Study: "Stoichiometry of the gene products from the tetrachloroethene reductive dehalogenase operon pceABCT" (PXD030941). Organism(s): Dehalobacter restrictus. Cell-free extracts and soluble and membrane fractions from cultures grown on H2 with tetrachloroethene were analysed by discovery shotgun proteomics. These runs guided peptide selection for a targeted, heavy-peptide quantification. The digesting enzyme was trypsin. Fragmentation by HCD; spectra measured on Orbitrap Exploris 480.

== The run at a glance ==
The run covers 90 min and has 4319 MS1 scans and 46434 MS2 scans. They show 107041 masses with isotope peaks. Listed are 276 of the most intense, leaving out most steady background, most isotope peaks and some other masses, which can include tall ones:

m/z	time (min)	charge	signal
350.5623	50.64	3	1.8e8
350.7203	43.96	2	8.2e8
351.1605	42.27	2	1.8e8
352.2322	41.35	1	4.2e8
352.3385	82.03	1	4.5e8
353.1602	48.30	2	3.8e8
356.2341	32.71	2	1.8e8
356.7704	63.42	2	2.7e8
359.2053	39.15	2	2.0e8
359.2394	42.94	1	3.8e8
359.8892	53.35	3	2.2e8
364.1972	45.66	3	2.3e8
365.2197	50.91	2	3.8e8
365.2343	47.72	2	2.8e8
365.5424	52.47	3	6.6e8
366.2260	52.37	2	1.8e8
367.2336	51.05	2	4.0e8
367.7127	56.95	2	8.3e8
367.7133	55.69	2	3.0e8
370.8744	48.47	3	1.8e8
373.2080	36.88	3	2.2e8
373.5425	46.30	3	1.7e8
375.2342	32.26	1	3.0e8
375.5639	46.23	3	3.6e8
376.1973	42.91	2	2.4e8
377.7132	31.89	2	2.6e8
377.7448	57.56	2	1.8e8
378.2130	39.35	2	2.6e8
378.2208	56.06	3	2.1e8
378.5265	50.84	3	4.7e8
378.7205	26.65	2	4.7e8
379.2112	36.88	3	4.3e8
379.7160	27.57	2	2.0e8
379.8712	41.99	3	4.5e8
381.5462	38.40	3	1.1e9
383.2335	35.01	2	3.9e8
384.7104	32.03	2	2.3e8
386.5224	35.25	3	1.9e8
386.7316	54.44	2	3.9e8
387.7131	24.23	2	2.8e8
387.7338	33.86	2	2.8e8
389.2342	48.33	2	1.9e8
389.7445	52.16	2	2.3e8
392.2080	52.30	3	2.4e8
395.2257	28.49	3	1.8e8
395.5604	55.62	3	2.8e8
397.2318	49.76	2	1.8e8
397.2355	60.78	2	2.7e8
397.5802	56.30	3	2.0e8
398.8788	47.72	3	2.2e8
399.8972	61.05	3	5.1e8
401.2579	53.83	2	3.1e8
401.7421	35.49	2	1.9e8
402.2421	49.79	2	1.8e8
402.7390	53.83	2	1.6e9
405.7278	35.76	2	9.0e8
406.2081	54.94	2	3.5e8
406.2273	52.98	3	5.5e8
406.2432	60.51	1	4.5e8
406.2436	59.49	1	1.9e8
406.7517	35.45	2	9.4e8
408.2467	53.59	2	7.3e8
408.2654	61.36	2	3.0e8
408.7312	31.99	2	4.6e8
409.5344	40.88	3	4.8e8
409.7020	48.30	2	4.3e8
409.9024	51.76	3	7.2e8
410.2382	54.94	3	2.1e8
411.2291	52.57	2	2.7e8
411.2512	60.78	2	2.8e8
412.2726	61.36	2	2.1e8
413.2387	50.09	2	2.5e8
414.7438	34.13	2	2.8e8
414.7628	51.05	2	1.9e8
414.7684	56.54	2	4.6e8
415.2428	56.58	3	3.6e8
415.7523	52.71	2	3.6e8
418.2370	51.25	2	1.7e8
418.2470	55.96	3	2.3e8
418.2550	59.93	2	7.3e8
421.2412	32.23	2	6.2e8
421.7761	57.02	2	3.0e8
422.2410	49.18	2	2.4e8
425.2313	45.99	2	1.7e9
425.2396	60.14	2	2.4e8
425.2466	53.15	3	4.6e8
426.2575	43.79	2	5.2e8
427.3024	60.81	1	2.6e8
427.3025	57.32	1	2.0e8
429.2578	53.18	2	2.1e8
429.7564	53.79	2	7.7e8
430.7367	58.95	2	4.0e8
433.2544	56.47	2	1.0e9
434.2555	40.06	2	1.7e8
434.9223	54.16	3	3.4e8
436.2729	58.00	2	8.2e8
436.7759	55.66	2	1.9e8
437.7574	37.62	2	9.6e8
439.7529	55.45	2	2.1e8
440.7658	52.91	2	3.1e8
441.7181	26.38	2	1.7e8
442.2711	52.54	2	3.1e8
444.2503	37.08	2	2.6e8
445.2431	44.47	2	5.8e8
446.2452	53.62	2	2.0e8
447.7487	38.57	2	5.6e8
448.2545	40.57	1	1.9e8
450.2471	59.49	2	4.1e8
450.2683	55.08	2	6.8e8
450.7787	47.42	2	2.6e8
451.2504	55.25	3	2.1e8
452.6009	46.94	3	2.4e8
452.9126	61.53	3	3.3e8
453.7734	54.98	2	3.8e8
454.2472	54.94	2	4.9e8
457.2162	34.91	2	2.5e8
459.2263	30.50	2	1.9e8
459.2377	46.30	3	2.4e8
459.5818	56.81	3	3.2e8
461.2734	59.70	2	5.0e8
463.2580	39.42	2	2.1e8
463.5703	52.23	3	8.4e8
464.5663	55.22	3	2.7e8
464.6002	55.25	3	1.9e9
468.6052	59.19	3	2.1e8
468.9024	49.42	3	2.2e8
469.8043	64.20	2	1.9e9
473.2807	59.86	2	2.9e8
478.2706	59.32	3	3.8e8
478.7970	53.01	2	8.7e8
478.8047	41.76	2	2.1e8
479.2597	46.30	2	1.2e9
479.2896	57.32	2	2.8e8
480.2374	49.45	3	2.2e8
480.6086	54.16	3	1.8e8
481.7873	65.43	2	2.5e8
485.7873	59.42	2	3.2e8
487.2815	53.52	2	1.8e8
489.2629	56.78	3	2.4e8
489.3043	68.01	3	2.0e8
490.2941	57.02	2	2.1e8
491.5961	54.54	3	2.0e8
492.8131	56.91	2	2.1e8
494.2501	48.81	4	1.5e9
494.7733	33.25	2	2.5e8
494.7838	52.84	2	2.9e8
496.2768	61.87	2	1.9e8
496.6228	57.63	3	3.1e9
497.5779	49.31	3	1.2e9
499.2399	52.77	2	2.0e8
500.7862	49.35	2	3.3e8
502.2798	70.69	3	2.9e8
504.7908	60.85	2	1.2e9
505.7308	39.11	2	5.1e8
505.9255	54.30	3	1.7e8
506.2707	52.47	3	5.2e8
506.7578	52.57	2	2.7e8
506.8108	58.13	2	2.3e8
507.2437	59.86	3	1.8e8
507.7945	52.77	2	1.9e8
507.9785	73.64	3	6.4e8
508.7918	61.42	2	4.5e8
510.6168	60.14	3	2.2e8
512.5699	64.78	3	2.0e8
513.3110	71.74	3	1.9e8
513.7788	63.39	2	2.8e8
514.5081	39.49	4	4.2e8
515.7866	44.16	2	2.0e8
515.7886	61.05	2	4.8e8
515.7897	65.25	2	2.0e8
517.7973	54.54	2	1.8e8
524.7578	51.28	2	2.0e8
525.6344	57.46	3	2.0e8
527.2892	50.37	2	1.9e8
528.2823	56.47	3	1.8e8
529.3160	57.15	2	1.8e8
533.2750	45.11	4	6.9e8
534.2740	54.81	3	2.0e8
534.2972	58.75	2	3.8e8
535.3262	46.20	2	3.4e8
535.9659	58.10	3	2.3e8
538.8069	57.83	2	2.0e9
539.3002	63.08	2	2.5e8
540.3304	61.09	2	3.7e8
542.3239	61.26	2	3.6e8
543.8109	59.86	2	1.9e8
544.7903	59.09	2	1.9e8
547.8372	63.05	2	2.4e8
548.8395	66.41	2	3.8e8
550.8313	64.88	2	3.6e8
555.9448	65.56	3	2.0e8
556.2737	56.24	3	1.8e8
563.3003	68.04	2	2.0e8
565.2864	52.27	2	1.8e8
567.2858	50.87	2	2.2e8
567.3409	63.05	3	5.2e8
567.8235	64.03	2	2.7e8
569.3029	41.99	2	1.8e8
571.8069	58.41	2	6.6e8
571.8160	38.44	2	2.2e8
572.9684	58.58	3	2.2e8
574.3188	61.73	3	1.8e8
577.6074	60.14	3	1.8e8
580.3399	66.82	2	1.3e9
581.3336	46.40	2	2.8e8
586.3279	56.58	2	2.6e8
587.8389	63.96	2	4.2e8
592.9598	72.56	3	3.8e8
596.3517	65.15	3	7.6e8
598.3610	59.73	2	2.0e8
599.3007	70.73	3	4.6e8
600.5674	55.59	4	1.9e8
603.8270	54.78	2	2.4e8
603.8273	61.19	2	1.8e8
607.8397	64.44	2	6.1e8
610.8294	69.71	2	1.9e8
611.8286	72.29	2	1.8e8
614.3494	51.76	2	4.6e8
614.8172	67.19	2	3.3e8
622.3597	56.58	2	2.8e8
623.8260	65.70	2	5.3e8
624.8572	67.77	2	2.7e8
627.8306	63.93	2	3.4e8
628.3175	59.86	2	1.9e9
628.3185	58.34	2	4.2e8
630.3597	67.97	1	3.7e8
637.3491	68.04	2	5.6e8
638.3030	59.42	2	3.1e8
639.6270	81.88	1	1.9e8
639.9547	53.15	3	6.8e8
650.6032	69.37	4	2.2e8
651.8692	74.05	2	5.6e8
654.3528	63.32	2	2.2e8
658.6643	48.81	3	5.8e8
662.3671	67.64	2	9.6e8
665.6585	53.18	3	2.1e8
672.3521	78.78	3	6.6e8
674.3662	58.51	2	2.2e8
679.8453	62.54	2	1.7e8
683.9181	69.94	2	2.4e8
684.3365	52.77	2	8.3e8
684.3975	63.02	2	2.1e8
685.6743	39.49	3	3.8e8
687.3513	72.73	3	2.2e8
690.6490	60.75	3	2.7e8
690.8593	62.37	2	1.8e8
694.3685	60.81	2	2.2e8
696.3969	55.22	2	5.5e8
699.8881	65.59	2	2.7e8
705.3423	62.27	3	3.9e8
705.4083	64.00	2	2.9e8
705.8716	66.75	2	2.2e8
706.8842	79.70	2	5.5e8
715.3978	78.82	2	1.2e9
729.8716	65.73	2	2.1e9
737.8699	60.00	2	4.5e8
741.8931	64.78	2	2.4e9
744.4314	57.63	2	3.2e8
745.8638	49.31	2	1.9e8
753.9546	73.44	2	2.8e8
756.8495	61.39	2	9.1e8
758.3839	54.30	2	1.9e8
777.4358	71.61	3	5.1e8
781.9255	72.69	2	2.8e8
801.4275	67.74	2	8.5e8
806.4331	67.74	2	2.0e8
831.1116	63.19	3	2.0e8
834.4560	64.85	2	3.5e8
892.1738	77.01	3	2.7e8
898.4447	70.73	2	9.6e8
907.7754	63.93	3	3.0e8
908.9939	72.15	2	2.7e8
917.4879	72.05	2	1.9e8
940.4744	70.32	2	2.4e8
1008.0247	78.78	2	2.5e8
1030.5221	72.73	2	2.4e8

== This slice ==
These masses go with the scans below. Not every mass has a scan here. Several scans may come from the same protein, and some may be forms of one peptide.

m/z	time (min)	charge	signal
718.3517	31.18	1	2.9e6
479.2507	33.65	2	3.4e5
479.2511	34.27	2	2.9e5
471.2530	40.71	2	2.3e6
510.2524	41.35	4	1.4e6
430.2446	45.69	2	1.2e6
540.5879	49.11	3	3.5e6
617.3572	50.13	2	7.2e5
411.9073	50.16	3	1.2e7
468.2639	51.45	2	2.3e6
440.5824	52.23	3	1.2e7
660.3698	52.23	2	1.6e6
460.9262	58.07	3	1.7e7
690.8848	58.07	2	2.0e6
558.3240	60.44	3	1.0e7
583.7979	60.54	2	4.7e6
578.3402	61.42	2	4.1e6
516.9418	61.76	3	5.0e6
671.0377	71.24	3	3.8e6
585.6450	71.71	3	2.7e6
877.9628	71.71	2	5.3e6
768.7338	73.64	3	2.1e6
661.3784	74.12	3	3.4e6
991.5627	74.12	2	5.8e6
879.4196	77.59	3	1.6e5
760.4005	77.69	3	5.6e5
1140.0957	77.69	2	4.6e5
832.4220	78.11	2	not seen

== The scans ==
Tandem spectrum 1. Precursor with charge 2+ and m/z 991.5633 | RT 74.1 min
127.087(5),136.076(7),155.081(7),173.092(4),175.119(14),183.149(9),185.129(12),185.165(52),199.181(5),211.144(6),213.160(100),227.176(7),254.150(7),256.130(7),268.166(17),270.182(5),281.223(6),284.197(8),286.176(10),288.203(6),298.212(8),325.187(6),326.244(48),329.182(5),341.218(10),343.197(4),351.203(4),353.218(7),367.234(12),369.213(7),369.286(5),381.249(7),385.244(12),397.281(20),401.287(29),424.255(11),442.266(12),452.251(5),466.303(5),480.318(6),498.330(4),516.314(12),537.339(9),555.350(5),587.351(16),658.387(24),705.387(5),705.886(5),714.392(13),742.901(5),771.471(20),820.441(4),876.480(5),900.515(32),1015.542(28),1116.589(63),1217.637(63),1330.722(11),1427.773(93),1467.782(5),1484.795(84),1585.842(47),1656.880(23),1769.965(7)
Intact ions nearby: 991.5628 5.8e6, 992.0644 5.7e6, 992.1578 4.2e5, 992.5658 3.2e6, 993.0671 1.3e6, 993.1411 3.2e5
Best hit: VIIATGPLTTDELAADILR (almost certain)
From: Methylenetetrahydrofolate--tRNA-(uracil-5-)-methyltransferase TrmFO (trmFO, A0A857DJ34)
Annotated peaks: 127.087 internal-GP-CO, 155.081 internal-GP, 173.092 internal-AT, 175.119 y1, 183.149 internal-PL-CO, 185.129 internal-IA, 185.165 a2, 199.181 internal-II-CO, 211.144 internal-PL, 213.160 b2, 227.176 internal-II, 256.130 internal-TGP, 268.166 internal-GPL, 286.176 internal-IAT, 288.203 y2, 298.212 internal-IIA, 326.244 b3, 343.197 internal-IATG, 369.213 internal-TGPL, 369.286 a4, 397.281 b4, 401.287 y3, 480.318 b5-H2O, 498.330 b5, 516.314 y4, 537.339 b6-H2O, 555.350 b6, 587.351 y5, 658.387 y6, 705.387 y13-H2O++, 705.886 y13-H2O++ iso1, 714.392 y13++, 742.901 y14++, 771.471 y7, 876.480 y17-H2O++, 900.515 y8, 1015.542 y9, 1116.589 y10, 1217.637 y11, 1330.722 y12, 1427.773 y13, 1484.795 y14, 1585.842 y15, 1656.880 y16, 1769.965 y17

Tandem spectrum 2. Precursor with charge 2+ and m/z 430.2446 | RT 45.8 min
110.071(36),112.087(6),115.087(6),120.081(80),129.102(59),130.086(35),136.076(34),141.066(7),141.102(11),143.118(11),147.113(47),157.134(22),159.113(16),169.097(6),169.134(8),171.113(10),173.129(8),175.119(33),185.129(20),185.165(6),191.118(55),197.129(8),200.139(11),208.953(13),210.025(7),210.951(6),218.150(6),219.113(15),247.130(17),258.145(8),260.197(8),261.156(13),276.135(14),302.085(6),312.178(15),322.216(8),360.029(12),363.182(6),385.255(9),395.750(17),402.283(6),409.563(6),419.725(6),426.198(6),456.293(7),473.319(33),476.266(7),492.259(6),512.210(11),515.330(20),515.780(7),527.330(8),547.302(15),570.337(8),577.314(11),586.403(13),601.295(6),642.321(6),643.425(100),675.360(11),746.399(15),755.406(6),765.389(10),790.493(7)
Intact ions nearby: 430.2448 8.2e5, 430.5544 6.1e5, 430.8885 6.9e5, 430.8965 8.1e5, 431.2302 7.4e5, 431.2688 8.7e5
Best hit: IAQALGMR (highly likely)
From: D-2-hydroxyacid dehydrogenase (GQ588_09420, A0A857DL31)
Annotated peaks: 112.087 imm R-NH3, 157.134 a2, 175.119 y1, 185.129 b2, 363.182 y3, 476.266 y4, 547.302 y5, 675.360 y6, 746.399 y7

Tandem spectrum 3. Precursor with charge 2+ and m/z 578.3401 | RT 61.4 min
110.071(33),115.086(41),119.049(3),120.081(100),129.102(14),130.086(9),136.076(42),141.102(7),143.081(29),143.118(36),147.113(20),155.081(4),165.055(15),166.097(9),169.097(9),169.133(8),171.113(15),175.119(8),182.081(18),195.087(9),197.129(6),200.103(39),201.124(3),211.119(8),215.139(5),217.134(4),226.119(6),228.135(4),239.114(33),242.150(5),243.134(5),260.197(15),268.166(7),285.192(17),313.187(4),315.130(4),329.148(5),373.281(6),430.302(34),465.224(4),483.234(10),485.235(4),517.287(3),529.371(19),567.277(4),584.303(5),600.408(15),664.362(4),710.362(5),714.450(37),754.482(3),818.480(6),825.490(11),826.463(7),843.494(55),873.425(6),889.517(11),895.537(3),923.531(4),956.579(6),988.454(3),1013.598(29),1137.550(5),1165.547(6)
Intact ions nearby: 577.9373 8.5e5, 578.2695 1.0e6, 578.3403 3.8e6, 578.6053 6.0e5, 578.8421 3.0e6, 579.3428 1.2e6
Best hit: AAGLENAVGLLK (almost certain)
From: Methylenetetrahydrofolate--tRNA-(uracil-5-)-methyltransferase TrmFO (trmFO, A0A857DJ34)
Annotated peaks: 115.086 a2, 129.102 y1-H2O, 130.086 y1-NH3, 143.081 b2, 143.118 internal-GL-CO, 147.113 y1, 171.113 internal-GL, 200.103 b3, 215.139 internal-LE-CO, 228.135 internal-AVG, 242.150 internal-AGL, 243.134 internal-LE, 260.197 y2, 285.192 a4, 313.187 b4, 315.130 internal-ENA, 373.281 y3, 430.302 y4, 529.371 y5, 600.408 y6, 714.450 y7, 825.490 y8-H2O, 826.463 y8-NH3, 843.494 y8, 956.579 y9, 1013.598 y10

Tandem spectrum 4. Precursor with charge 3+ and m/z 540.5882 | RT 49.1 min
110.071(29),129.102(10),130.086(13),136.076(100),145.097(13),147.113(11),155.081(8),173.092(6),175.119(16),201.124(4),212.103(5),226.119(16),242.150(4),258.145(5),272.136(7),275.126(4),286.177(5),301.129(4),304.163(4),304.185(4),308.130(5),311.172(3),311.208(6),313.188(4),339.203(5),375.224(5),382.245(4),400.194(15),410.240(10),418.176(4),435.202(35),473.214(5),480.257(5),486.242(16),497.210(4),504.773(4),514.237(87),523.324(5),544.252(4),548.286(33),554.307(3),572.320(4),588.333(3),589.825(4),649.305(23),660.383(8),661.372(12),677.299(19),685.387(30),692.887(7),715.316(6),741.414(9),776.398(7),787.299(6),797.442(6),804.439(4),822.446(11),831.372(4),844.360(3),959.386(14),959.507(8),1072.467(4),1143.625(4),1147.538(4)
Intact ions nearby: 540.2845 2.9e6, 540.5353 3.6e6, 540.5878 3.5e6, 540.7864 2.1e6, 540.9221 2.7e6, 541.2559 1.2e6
Best hit: TAYHAGNEDLIMER (almost certain)
From: D-2-hydroxyacid dehydrogenase (GQ588_09420, A0A857DL31)
Annotated peaks: 110.071 imm H, 136.076 imm Y, 145.097 a2, 155.081 b2-H2O, 173.092 b2, 175.119 y1, 301.129 internal-YH, 304.163 y2, 418.176 y3-NH3, 435.202 y3, 473.214 b4, 544.252 b5, 548.286 y4, 661.372 y5, 715.316 b7, 776.398 y6, 844.360 b8, 959.386 b9, 1072.467 b10, 1147.538 y10

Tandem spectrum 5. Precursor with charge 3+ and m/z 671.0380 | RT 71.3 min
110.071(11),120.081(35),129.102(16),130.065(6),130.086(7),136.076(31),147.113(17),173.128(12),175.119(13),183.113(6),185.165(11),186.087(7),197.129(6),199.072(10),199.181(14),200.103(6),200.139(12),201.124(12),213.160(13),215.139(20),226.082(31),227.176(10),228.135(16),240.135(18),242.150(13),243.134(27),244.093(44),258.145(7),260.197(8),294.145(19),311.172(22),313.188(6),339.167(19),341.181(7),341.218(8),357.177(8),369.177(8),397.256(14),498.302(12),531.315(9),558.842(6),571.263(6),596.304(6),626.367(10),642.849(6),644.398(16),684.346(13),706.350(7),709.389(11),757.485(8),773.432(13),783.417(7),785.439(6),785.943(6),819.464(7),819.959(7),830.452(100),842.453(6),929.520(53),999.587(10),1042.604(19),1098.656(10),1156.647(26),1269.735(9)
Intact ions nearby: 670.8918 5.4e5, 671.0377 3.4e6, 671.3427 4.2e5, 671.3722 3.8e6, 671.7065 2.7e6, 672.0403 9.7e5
Best hit: ENIQGSLLNLVGFQTHLK (almost certain)
From: Methylenetetrahydrofolate--tRNA-(uracil-5-)-methyltransferase TrmFO (trmFO, A0A857DJ34)
Annotated peaks: 110.071 imm H, 120.081 imm F, 129.102 y1-H2O, 130.086 y1-NH3, 147.113 y1, 173.128 internal-SL-CO, 183.113 internal-SL-H2O, 185.165 internal-LV-CO, 186.087 internal-QG, 199.181 internal-LL-CO, 200.139 internal-NI-CO, 201.124 internal-SL, 213.160 internal-LV, 226.082 b2-H2O, 227.176 internal-LL, 228.135 internal-NI, 240.135 internal-GSL-H2O, 242.150 internal-IQ, 244.093 b2, 258.145 internal-GSL, 260.197 y2, 339.167 b3-H2O, 341.218 internal-LLN, 357.177 b3, 397.256 y3, 498.302 y4, 626.367 y5, 773.432 y6, 830.452 y7, 929.520 y8, 1042.604 y9, 1156.647 y10, 1269.735 y11

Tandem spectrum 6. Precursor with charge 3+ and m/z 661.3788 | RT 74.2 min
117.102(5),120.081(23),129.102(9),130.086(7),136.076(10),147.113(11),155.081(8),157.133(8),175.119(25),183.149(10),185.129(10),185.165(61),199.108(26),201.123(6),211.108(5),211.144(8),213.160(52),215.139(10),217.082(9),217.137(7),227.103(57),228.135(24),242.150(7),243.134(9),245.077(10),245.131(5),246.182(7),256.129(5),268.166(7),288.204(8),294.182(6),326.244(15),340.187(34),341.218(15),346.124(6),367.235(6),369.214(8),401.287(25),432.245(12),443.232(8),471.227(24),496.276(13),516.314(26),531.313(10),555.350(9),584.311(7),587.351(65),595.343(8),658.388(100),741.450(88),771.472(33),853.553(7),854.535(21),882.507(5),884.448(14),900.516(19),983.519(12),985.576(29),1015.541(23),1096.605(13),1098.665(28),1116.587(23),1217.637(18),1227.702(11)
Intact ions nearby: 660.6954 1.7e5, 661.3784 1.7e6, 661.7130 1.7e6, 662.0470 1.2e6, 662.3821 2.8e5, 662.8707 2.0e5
Same neutral mass as scan 1, at another charge and at about the same time. The peaks in common include that scan's y4, y5, y6, y7, y8, y9, y10 and y11.
Best hit: VIIATGPLTTDELAADILR (almost certain)
From: Methylenetetrahydrofolate--tRNA-(uracil-5-)-methyltransferase TrmFO (trmFO, A0A857DJ34)
Annotated peaks: 155.081 internal-GP, 157.133 internal-IA-CO, 175.119 y1, 183.149 internal-PL-CO, 185.129 internal-IA, 185.165 a2, 211.144 internal-PL, 213.160 b2, 215.139 internal-LT, 217.082 internal-TD, 243.134 internal-EL, 245.077 internal-DE, 256.129 internal-TGP, 268.166 internal-GPL, 288.204 y2, 294.182 y5++, 326.244 b3, 346.124 internal-TDE, 369.214 internal-TGPL, 401.287 y3, 516.314 y4, 555.350 b6, 587.351 y5, 658.388 y6, 771.472 y7, 882.507 y8-H2O, 900.516 y8, 1015.541 y9, 1116.587 y10, 1217.637 y11

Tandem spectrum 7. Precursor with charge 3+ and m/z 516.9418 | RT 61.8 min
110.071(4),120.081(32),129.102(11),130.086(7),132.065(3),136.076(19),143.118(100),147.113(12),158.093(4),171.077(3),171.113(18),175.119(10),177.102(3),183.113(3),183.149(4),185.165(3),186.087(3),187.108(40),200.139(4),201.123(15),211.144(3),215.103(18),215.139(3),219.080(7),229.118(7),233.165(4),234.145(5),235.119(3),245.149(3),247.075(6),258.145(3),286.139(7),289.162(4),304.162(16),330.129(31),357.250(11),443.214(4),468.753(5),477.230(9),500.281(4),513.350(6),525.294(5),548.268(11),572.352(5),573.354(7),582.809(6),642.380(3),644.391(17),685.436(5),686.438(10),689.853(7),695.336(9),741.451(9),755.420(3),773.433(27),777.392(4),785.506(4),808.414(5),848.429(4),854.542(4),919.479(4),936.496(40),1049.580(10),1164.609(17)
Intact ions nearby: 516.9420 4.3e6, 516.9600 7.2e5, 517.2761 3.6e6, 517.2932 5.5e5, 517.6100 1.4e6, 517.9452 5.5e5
Best hit: GIDVDLYEMRPLK (almost certain)
From: Methylenetetrahydrofolate--tRNA-(uracil-5-)-methyltransferase TrmFO (trmFO, A0A857DJ34)
Annotated peaks: 129.102 y1-H2O, 130.086 y1-NH3, 136.076 imm Y, 143.118 a2, 147.113 y1, 171.113 b2, 183.149 internal-PL-CO, 187.108 internal-DV-CO, 201.123 internal-ID-CO, 211.144 internal-PL, 215.103 internal-DV, 229.118 internal-ID, 258.145 a3, 286.139 b3, 330.129 internal-DVD, 357.250 y3, 443.214 internal-IDVD, 468.753 y7++, 513.350 y4, 525.294 y8++, 582.809 y9++, 644.391 y5, 689.853 y11++, 755.420 y6-H2O, 773.433 y6, 936.496 y7, 1049.580 y8, 1164.609 y9

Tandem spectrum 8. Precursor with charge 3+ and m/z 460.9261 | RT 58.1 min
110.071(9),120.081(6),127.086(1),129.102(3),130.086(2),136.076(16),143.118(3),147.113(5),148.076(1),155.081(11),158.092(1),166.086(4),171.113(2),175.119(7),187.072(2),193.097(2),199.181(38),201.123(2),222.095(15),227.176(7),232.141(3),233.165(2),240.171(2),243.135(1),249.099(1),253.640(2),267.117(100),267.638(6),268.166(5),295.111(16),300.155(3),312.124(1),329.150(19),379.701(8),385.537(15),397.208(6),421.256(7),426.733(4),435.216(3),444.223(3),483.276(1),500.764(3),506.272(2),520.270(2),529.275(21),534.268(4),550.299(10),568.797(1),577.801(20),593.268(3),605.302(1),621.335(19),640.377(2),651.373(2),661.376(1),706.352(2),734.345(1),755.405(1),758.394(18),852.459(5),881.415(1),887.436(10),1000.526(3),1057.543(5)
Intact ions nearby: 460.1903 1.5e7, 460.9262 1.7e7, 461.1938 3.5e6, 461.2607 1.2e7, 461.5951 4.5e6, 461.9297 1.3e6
Best hit: LIPGLEHAEFVR (almost certain)
From: Methylenetetrahydrofolate--tRNA-(uracil-5-)-methyltransferase TrmFO (trmFO, A0A857DJ34)
Annotated peaks: 110.071 imm H, 120.081 imm F, 127.086 internal-PG-CO, 143.118 internal-GL-CO, 155.081 internal-PG, 158.092 y1-NH3, 171.113 internal-GL, 175.119 y1, 199.181 a2, 227.176 b2, 243.135 internal-LE, 268.166 internal-IPG, 300.155 internal-GLE, 379.701 y6++, 385.537 y10+++, 397.208 internal-PGLE, 421.256 y3, 435.216 y7-H2O++, 444.223 y7++, 500.764 y8++, 520.270 y9-H2O++, 529.275 y9++, 534.268 internal-PGLEH, 550.299 y4, 568.797 y10-H2O++, 577.801 y10++, 605.302 internal-PGLEHA, 621.335 y5, 758.394 y6, 887.436 y7, 1000.526 y8, 1057.543 y9

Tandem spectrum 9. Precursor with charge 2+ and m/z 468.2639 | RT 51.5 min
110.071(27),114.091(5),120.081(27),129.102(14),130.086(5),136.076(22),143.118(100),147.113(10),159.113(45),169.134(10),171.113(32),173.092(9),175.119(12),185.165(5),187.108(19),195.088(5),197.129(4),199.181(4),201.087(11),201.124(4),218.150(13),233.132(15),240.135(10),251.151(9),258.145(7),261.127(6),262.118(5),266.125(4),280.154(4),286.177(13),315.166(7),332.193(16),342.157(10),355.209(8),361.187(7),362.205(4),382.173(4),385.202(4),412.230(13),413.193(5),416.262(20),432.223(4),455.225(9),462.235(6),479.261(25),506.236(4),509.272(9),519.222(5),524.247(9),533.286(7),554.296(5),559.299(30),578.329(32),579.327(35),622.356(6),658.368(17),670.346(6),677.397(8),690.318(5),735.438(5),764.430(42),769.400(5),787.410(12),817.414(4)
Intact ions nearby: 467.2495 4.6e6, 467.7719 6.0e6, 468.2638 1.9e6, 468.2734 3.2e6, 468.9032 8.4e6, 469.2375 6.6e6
Best hit: AEIIFTNK (highly likely)
From: D-2-hydroxyacid dehydrogenase (GQ588_09420, A0A857DL31)
Annotated peaks: 120.081 imm F, 129.102 y1-H2O, 130.086 y1-NH3, 147.113 y1, 173.092 a2, 201.087 b2, 286.177 a3, 362.205 y3, 509.272 y4, 622.356 y5, 735.438 y6
Another precursor seems to contribute: M[Oxidation]LSGGGVEVFGHAK, 3+, precursor 468.90. Ions: 218.150 y2, 261.127 b2, 355.209 y3, 412.230 y4, 519.222 b6, 559.299 y5, 658.368 y6, 787.410 y7

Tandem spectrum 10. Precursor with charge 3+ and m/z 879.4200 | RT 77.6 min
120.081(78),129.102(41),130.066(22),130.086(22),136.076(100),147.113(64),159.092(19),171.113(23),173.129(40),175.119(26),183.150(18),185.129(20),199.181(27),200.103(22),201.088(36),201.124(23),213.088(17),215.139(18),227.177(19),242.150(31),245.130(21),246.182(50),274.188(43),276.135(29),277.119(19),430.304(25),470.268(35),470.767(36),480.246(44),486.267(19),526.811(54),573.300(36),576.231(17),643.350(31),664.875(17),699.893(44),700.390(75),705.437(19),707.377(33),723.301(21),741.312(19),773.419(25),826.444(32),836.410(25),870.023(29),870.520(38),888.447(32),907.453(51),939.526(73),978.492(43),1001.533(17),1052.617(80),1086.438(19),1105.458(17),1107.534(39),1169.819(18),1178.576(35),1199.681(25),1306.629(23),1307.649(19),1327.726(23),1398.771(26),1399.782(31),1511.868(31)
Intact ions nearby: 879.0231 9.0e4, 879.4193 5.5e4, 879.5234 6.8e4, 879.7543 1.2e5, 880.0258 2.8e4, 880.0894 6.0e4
Best hit: EAYETFYEALIQAEAAEVQGFEK (almost certain)
From: Methylenetetrahydrofolate--tRNA-(uracil-5-)-methyltransferase TrmFO (trmFO, A0A857DJ34)
Annotated peaks: 120.081 imm F, 129.102 y1-H2O, 130.086 y1-NH3, 136.076 imm Y, 147.113 y1, 201.088 b2, 480.246 y4, 576.231 b5-H2O, 707.377 y6, 723.301 b6-H2O, 741.312 b6, 836.410 y7, 907.453 y8, 978.492 y9, 1086.438 b9-H2O, 1107.534 y10, 1178.576 y11, 1306.629 y12
Another precursor seems to contribute: EREANILLIFQALVK, 2+, precursor 879.02. Ions: 246.182 y2, 430.304 y4, 826.444 b7, 939.526 b8, 1052.617 b9, 1199.681 b10, 1398.771 b12, 1511.868 b13

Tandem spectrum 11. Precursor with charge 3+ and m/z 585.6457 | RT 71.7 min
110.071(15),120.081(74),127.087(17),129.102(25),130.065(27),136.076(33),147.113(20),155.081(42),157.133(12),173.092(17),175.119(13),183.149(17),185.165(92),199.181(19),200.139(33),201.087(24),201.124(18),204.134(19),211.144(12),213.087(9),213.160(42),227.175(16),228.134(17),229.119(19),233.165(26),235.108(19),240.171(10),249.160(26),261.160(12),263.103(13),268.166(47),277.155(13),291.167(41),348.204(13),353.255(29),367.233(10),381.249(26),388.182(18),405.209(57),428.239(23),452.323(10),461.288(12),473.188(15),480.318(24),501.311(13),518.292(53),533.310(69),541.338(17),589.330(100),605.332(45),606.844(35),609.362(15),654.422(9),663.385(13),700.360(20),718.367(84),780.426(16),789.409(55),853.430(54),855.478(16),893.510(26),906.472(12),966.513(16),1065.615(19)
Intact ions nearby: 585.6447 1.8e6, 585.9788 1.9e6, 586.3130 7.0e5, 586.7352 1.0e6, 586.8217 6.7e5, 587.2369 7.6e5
Best hit: GPLIVEEDLAEALNSGK (almost certain)
From: D-2-hydroxyacid dehydrogenase (GQ588_09420, A0A857DL31)
Annotated peaks: 127.087 a2, 129.102 y1-H2O, 147.113 y1, 155.081 b2, 173.092 internal-AE-CO, 183.149 internal-PL-CO, 185.165 internal-IV-CO, 199.181 internal-LI-CO, 200.139 internal-LN-CO, 201.087 internal-AE, 201.124 internal-VE-CO, 204.134 y2, 211.144 internal-PL, 213.160 internal-IV, 227.175 internal-LI, 228.134 internal-LN, 229.119 internal-VE, 240.171 a3, 268.166 b3, 291.167 y3, 353.255 a4, 381.249 b4, 388.182 y4-NH3, 405.209 y4, 452.323 a5, 473.188 internal-VEED, 480.318 b5, 518.292 y5, 589.330 y6, 609.362 b6, 700.360 y7-H2O, 718.367 y7, 789.409 y8, 853.430 b8, 966.513 b9

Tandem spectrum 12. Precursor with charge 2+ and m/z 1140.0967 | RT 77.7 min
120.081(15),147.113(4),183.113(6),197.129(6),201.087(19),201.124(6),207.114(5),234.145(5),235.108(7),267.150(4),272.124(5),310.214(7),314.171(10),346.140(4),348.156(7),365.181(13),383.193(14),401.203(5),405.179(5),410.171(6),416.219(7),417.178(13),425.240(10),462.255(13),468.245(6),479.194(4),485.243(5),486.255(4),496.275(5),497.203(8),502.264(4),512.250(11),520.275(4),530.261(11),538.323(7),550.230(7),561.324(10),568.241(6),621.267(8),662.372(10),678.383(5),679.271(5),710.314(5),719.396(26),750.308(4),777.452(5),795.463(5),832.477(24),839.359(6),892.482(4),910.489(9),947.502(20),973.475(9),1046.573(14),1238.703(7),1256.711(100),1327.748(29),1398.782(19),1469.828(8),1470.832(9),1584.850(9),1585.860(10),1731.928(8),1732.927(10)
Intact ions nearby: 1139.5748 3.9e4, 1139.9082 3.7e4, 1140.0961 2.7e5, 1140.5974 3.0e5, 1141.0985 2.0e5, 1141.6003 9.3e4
Best hit: EALSFFDAAAPIVDLGTVDLSK (almost certain)
From: Methylenetetrahydrofolate--tRNA-(uracil-5-)-methyltransferase TrmFO (trmFO, A0A857DJ34)
Annotated peaks: 120.081 imm F, 147.113 y1, 183.113 internal-LS-H2O, 201.087 b2, 201.124 internal-LS, 207.114 internal-SF-CO, 234.145 y2, 235.108 internal-SF, 310.214 internal-PIV, 314.171 b3, 383.193 b4-H2O, 401.203 b4, 405.179 internal-FDAA, 410.171 internal-FFD, 425.240 internal-PIVD, 462.255 y4, 497.203 internal-SFFD, 530.261 b5-H2O, 538.323 internal-PIVDL, 561.324 y5, 662.372 y6, 719.396 y7, 832.477 y8, 947.502 y9, 1046.573 y10, 1238.703 y12-H2O, 1256.711 y12, 1327.748 y13, 1398.782 y14, 1469.828 y15, 1470.832 y15 iso1, 1584.850 y16, 1585.860 y16 iso1, 1731.928 y17, 1732.927 y17 iso1

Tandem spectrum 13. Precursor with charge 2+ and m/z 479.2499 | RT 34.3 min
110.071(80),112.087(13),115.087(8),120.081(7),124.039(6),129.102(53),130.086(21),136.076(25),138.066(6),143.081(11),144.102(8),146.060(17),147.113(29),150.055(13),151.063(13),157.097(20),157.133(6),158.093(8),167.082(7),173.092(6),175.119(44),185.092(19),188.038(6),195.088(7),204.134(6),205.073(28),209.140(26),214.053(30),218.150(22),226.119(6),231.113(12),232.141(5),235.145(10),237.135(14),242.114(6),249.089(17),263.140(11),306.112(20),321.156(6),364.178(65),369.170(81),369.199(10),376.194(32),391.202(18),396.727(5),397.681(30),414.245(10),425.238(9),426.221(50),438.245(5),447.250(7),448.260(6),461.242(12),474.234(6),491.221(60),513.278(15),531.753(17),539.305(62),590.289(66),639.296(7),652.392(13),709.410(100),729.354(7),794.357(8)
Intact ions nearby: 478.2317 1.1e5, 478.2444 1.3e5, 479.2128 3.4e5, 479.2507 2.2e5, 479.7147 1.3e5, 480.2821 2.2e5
Best hit: TM[Oxidation]GIIGHGR (almost certain)
From: D-2-hydroxyacid dehydrogenase (GQ588_09420, A0A857DL31)
Annotated peaks: 110.071 imm H, 112.087 imm R-NH3, 158.093 y1-NH3, 175.119 y1, 185.092 b2-CH4SO, 232.141 y2, 242.114 b3-CH4SO, 249.089 b2, 306.112 b3, 369.199 y3, 426.221 y4, 447.250 precursor-CH4SO++, 539.305 y5, 652.392 y6, 709.410 y7

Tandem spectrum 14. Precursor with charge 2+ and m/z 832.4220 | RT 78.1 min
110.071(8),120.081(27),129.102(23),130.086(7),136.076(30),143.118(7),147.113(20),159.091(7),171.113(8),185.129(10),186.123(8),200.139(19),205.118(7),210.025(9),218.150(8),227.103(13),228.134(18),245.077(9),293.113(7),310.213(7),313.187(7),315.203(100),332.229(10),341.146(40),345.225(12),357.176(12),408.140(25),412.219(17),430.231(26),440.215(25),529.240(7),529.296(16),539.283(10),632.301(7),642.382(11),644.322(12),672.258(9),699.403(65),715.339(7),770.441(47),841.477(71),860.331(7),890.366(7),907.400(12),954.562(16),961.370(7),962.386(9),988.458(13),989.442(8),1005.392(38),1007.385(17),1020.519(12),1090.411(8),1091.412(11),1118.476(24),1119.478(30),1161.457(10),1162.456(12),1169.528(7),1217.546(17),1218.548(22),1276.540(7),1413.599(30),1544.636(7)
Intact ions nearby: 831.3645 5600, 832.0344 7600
Best hit: NLEQFLAGFPENVVS (more likely than not)
From: D-2-hydroxyacid dehydrogenase (GQ588_09420, A0A857DL31), if the peptide is right
Annotated peaks: 120.081 imm F, 200.139 a2, 205.118 y2, 228.134 b2, 357.176 b3, 632.301 b5, 644.322 y6, 1020.519 b9

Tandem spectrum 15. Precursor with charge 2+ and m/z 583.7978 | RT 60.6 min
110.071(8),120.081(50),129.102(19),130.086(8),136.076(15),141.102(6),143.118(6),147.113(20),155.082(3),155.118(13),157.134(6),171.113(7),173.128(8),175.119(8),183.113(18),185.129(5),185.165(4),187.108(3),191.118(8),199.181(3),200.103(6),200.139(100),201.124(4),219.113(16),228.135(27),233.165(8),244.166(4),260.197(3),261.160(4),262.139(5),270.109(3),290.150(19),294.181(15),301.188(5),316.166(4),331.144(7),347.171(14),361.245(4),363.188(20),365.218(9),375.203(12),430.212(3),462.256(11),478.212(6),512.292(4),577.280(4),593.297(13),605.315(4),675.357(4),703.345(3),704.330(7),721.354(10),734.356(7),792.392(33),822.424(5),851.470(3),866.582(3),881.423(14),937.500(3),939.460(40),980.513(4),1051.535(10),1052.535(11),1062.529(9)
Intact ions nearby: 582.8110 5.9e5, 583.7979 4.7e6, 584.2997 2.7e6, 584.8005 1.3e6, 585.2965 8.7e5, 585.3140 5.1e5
Best hit: NLFAQMVTDK (almost certain)
From: Methylenetetrahydrofolate--tRNA-(uracil-5-)-methyltransferase TrmFO (trmFO, A0A857DJ34)
Annotated peaks: 120.081 imm F, 129.102 y1-H2O, 130.086 y1-NH3, 147.113 y1, 173.128 internal-VT-CO, 183.113 internal-VT-H2O, 191.118 internal-FA-CO, 200.103 internal-AQ, 200.139 a2, 201.124 internal-VT, 219.113 internal-FA, 228.135 b2, 233.165 internal-LF-CO, 261.160 internal-LF, 262.139 y2, 331.144 internal-AQM, 347.171 internal-FAQ, 363.188 y3, 375.203 b3, 430.212 internal-AQMV, 462.256 y4, 478.212 internal-FAQM, 593.297 y5, 703.345 y6-H2O, 704.330 y6-NH3, 721.354 y6, 792.392 y7, 939.460 y8

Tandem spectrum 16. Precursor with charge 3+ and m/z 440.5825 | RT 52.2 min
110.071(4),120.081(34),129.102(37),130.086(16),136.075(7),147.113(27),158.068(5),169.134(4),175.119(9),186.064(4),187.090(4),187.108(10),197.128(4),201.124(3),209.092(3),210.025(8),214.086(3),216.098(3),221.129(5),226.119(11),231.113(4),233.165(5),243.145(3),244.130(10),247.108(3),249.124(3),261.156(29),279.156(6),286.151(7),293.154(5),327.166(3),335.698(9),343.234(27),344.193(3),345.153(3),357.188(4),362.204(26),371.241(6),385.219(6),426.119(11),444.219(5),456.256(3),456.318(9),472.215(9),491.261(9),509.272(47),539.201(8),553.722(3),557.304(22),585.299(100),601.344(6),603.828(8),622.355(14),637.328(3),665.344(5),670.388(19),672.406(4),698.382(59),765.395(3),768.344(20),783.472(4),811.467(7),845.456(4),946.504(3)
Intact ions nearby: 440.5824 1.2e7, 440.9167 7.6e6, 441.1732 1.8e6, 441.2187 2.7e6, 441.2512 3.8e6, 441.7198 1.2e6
Compared with scan 9, the neutral mass is about 384.21 Da heavier. The peaks in common include that scan's y1, y3, y4 and y5. Moved by the same mass: that scan's b2 to 585.299 (b5 here).
Best hit: IDRAEIIFTNK (almost certain)
From: D-2-hydroxyacid dehydrogenase (GQ588_09420, A0A857DL31)
Annotated peaks: 120.081 imm F, 129.102 y1-H2O, 130.086 y1-NH3, 147.113 y1, 201.124 a2, 216.098 internal-TN, 221.129 internal-FT-CO, 231.113 internal-FT-H2O, 243.145 y2-H2O, 244.130 y2-NH3, 249.124 internal-FT, 261.156 y2, 293.154 b5++, 344.193 y3-H2O, 357.188 internal-RAE, 362.204 y3, 385.219 b3, 456.256 b4, 472.215 internal-DRAE, 491.261 y4-H2O, 509.272 y4, 557.304 a5, 585.299 b5, 603.828 y10++, 622.355 y5, 670.388 a6, 698.382 b6, 783.472 a7, 811.467 b7

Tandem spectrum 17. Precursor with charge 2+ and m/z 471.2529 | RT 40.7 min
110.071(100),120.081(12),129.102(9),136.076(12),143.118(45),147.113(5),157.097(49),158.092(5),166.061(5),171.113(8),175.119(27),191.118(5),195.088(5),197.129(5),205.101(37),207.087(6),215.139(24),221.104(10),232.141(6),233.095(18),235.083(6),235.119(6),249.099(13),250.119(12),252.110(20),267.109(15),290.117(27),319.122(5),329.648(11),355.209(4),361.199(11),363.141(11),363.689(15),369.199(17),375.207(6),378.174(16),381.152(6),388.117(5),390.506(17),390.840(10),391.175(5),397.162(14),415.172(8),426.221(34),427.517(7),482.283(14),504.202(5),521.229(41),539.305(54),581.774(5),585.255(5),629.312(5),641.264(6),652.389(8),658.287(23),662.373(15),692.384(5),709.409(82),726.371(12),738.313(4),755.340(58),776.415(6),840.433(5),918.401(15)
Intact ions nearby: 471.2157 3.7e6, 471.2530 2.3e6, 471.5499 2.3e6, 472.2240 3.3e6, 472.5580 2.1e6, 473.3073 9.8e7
Compared with scan 13, this peptide measures about 15.99 Da lighter. Shared peaks include scan 13's y1, y2, y3, y4, y5, y6 and y7. Moved by the same mass: that scan's b2 to 233.095, b3 to 290.117.
Best hit: TMGIIGHGR (almost certain)
From: D-2-hydroxyacid dehydrogenase (GQ588_09420, A0A857DL31)
Annotated peaks: 110.071 imm H, 143.118 internal-GI-CO, 158.092 y1-NH3, 171.113 internal-GI, 175.119 y1, 195.088 internal-GH, 205.101 a2, 232.141 y2, 233.095 b2, 252.110 internal-GHG, 290.117 b3, 355.209 y7++, 369.199 y3, 426.221 y4, 539.305 y5, 652.389 y6, 692.384 y7-NH3, 709.409 y7
Another precursor seems to contribute: LEHNYPHC[Carbamidomethyl]WR, 3+, precursor 471.22. Ions: 361.199 y2, 521.229 y3, 658.287 y4, 755.340 y5, 918.401 y6

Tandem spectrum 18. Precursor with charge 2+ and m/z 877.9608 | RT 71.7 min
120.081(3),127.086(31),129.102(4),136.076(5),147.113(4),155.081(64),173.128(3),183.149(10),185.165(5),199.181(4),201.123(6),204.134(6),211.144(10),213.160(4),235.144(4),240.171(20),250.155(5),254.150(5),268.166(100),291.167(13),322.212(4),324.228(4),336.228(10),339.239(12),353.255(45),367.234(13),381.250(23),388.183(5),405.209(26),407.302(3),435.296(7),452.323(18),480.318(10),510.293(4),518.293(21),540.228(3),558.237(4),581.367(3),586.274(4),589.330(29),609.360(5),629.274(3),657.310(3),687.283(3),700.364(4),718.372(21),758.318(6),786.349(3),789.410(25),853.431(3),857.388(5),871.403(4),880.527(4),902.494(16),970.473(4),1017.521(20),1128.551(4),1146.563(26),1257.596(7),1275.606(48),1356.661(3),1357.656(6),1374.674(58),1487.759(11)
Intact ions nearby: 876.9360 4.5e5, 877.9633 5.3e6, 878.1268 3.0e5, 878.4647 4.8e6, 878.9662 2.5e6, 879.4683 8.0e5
The same neutral mass as scan 11, at another charge and at about the same time. Shared peaks include scan 11's y1, y2, y3, y4, y5, y6, y7 and y8.
Best hit: GPLIVEEDLAEALNSGK (almost certain)
From: D-2-hydroxyacid dehydrogenase (GQ588_09420, A0A857DL31)
Annotated peaks: 127.086 a2, 129.102 y1-H2O, 147.113 y1, 155.081 b2, 183.149 internal-PL-CO, 185.165 internal-IV-CO, 204.134 y2, 211.144 internal-PL, 213.160 internal-IV, 240.171 a3, 250.155 b3-H2O, 268.166 b3, 291.167 y3, 324.228 internal-PLI, 353.255 a4, 381.250 b4, 388.183 y4-NH3, 405.209 y4, 452.323 a5, 480.318 b5, 518.293 y5, 581.367 a6, 589.330 y6, 609.360 b6, 700.364 y7-H2O, 718.372 y7, 789.410 y8, 853.431 b8, 902.494 y9, 1017.521 y10, 1128.551 y11-H2O, 1146.563 y11, 1257.596 y12-H2O, 1275.606 y12, 1356.661 y13-H2O, 1357.656 y13-NH3, 1374.674 y13, 1487.759 y14

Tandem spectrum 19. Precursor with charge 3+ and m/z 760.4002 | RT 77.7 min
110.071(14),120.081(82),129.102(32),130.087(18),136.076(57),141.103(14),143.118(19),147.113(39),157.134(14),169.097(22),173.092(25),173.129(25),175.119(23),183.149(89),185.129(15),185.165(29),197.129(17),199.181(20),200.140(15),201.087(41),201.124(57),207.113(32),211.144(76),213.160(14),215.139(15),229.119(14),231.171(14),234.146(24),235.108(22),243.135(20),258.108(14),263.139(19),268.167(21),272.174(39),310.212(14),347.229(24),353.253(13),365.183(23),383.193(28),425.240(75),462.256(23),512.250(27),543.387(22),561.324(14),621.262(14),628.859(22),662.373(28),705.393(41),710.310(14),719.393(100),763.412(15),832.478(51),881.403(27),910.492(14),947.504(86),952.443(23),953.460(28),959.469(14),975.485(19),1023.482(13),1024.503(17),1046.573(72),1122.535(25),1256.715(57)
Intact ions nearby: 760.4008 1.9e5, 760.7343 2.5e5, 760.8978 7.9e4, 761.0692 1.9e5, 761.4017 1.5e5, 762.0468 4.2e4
The same neutral mass as scan 12, in a different charge state and at about the same time. Shared peaks include that scan's y4, y5, y6, y7, y8, y9, y10 and y12.
Best hit: EALSFFDAAAPIVDLGTVDLSK (almost certain)
From: Methylenetetrahydrofolate--tRNA-(uracil-5-)-methyltransferase TrmFO (trmFO, A0A857DJ34)
Annotated peaks: 120.081 imm F, 129.102 y1-H2O, 130.087 y1-NH3, 141.103 internal-AP-CO, 147.113 y1, 157.134 internal-AL-CO, 169.097 internal-AP, 173.092 a2, 173.129 internal-LS-CO, 183.149 internal-PI-CO, 185.129 internal-AL, 185.165 internal-IV-CO, 201.087 b2, 201.124 internal-LS, 207.113 internal-SF-CO, 211.144 internal-PI, 213.160 internal-IV, 229.119 internal-DL, 234.146 y2, 235.108 internal-SF, 258.108 internal-DAA, 310.212 internal-PIV, 347.229 y3, 383.193 b4-H2O, 425.240 internal-PIVD, 462.256 y4, 561.324 y5, 628.859 y12++, 662.373 y6, 719.393 y7, 832.478 y8, 881.403 b8, 947.504 y9, 952.443 b9, 1023.482 b10, 1046.573 y10, 1256.715 y12

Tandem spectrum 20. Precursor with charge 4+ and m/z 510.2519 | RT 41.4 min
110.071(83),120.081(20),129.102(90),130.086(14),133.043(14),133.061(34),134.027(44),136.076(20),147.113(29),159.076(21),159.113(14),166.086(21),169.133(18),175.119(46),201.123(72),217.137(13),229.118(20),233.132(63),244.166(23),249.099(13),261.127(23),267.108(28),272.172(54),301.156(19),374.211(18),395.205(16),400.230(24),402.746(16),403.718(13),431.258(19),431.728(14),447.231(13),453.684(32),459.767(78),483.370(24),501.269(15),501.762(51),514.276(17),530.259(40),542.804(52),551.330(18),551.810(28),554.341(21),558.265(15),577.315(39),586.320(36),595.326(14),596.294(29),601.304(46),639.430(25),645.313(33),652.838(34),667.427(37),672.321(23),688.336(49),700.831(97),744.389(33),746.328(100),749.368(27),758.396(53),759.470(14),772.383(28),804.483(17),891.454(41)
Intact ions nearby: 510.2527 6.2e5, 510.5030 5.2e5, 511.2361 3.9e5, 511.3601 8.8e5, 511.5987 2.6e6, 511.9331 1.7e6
Best hit: no reliable match

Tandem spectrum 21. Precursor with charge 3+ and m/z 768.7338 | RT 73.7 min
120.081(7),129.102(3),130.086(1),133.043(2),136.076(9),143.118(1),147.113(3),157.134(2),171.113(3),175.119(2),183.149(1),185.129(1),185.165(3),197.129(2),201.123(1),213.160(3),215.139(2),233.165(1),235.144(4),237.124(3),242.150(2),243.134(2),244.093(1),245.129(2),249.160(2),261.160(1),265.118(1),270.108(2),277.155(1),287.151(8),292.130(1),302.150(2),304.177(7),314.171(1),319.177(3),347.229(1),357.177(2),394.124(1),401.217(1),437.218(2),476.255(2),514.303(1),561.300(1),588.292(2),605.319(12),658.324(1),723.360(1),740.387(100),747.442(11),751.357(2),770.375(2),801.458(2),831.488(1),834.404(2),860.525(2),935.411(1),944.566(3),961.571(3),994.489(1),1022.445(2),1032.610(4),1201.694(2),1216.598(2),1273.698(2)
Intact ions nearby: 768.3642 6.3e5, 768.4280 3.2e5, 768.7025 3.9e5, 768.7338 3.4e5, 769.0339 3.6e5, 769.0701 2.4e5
Best hit: IVVLDGYTLNPGDISWSGLER (about even)
From: D-2-hydroxyacid dehydrogenase (GQ588_09420, A0A857DL31), if the peptide is right
Annotated peaks: 136.076 imm Y, 175.119 y1, 185.165 a2, 213.160 b2, 561.300 y5, 834.404 y7, 1216.598 y11
Another precursor seems to contribute: IGADFATIPFGVLSK, 2+, precursor 768.43. Ions: 147.113 y1, 171.113 b2, 242.150 b3, 347.229 y3, 357.177 b4, 747.442 y7, 860.525 y8, 961.571 y9, 1032.610 y10

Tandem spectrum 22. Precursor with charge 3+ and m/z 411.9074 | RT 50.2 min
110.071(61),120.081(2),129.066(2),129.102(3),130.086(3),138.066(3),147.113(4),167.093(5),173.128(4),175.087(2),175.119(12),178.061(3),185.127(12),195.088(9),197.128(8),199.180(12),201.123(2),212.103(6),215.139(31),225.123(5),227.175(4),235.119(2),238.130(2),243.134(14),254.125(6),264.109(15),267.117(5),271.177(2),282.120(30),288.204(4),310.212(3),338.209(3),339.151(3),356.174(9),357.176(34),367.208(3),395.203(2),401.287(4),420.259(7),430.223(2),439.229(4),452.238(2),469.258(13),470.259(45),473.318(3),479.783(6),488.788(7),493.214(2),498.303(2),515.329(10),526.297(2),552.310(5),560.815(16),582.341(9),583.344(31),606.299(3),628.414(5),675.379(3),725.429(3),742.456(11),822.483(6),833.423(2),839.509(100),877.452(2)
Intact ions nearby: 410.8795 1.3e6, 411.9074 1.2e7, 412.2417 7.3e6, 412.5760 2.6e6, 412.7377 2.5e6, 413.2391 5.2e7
Best hit: ISGHPNINIIR (almost certain)
From: Methylenetetrahydrofolate--tRNA-(uracil-5-)-methyltransferase TrmFO (trmFO, A0A857DJ34)
Annotated peaks: 110.071 imm H, 167.093 internal-GH-CO, 173.128 a2, 175.119 y1, 195.088 internal-GH, 199.180 internal-II-CO, 201.123 b2, 212.103 internal-PN, 227.175 internal-II, 235.119 internal-HP, 264.109 internal-SGH-H2O, 271.177 y2-NH3, 282.120 internal-SGH, 288.204 y2, 367.208 a4, 395.203 b4, 401.287 y3, 420.259 y7++, 439.229 internal-PNIN, 488.788 y8++, 498.303 y4-NH3, 515.329 y4, 552.310 internal-PNINI, 560.815 y10++, 606.299 b6, 628.414 y5, 725.429 y6-NH3, 742.456 y6, 822.483 y7-NH3, 833.423 b8, 839.509 y7

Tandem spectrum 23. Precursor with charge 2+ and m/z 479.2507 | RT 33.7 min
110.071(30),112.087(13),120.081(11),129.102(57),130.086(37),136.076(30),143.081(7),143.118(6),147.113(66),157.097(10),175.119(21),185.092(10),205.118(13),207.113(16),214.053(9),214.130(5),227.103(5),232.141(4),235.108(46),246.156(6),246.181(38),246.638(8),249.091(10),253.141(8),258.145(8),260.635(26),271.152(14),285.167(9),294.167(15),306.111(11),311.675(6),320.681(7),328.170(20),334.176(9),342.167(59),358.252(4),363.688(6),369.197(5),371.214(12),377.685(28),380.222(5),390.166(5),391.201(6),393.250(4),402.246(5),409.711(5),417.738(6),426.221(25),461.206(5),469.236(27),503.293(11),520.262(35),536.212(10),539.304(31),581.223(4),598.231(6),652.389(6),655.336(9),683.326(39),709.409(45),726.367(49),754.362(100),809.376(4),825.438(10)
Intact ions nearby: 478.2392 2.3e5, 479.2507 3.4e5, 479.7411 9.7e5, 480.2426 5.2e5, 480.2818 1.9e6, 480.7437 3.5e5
Same precursor as scan 13. Shared peaks include scan 13's b3, y1, y2, y3, y4, y5, y6 and y7.
Best hit: TM[Oxidation]GIIGHGR (almost certain)
From: D-2-hydroxyacid dehydrogenase (GQ588_09420, A0A857DL31)
Annotated peaks: 110.071 imm H, 112.087 imm R-NH3, 175.119 y1, 185.092 b2-CH4SO, 214.130 y2-H2O, 232.141 y2, 249.091 b2, 306.111 b3, 363.688 b7++, 369.197 y3, 426.221 y4, 539.304 y5, 652.389 y6, 709.409 y7, 726.367 b7

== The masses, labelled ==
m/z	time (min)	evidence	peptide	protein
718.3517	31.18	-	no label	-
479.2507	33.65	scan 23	TM[Oxidation]GIIGHGR	D-2-hydroxyacid dehydrogenase (A0A857DL31)
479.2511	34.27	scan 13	TM[Oxidation]GIIGHGR	D-2-hydroxyacid dehydrogenase (A0A857DL31)
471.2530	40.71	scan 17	TMGIIGHGR	D-2-hydroxyacid dehydrogenase (A0A857DL31)
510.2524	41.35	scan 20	no label	-
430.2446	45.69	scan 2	IAQALGMR	D-2-hydroxyacid dehydrogenase (A0A857DL31)
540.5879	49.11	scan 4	TAYHAGNEDLIMER	D-2-hydroxyacid dehydrogenase (A0A857DL31)
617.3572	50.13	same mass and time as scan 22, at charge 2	ISGHPNINIIR	trmFO
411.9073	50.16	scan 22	ISGHPNINIIR	trmFO
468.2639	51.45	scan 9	AEIIFTNK	D-2-hydroxyacid dehydrogenase (A0A857DL31)
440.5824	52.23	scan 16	IDRAEIIFTNK	D-2-hydroxyacid dehydrogenase (A0A857DL31)
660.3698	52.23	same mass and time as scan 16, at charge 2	IDRAEIIFTNK	D-2-hydroxyacid dehydrogenase (A0A857DL31)
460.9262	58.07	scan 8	LIPGLEHAEFVR	trmFO
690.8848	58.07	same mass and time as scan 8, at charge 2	LIPGLEHAEFVR	trmFO
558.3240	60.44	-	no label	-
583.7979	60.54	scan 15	NLFAQMVTDK	trmFO
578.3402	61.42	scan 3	AAGLENAVGLLK	trmFO
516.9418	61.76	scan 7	GIDVDLYEMRPLK	trmFO
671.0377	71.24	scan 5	ENIQGSLLNLVGFQTHLK	trmFO
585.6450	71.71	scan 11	GPLIVEEDLAEALNSGK	D-2-hydroxyacid dehydrogenase (A0A857DL31)
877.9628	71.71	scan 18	GPLIVEEDLAEALNSGK	D-2-hydroxyacid dehydrogenase (A0A857DL31)
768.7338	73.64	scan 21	IVVLDGYTLNPGDISWSGLER (uncertain)	D-2-hydroxyacid dehydrogenase (A0A857DL31), if the peptide is right
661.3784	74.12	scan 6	VIIATGPLTTDELAADILR	trmFO
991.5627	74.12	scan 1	VIIATGPLTTDELAADILR	trmFO
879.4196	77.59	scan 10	EAYETFYEALIQAEAAEVQGFEK	trmFO
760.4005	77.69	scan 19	EALSFFDAAAPIVDLGTVDLSK	trmFO
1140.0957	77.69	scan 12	EALSFFDAAAPIVDLGTVDLSK	trmFO
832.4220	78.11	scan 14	NLEQFLAGFPENVVS (uncertain)	D-2-hydroxyacid dehydrogenase (A0A857DL31), if the peptide is right

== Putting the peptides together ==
- Scans 1, 3, 5, 6, 7, 8, 10, 12, 15, 19 and 22: 9 peptides of Methylenetetrahydrofolate--tRNA-(uracil-5-)-methyltransferase TrmFO (trmFO, A0A857DJ34). These scans cover residues 24-36, 57-68, 98-118, 130-148, 153-174, 196-218, 267-284 and 294-305 of its 436 residues.
- Scans 2, 4, 9, 11, 13, 16, 17, 18 and 23: 6 peptides of D-2-hydroxyacid dehydrogenase (GQ588_09420, A0A857DL31). These scans cover residues 33-57, 154-162, 170-177 and 243-259 of its 323 residues. Scans 14 and 21 may belong here too.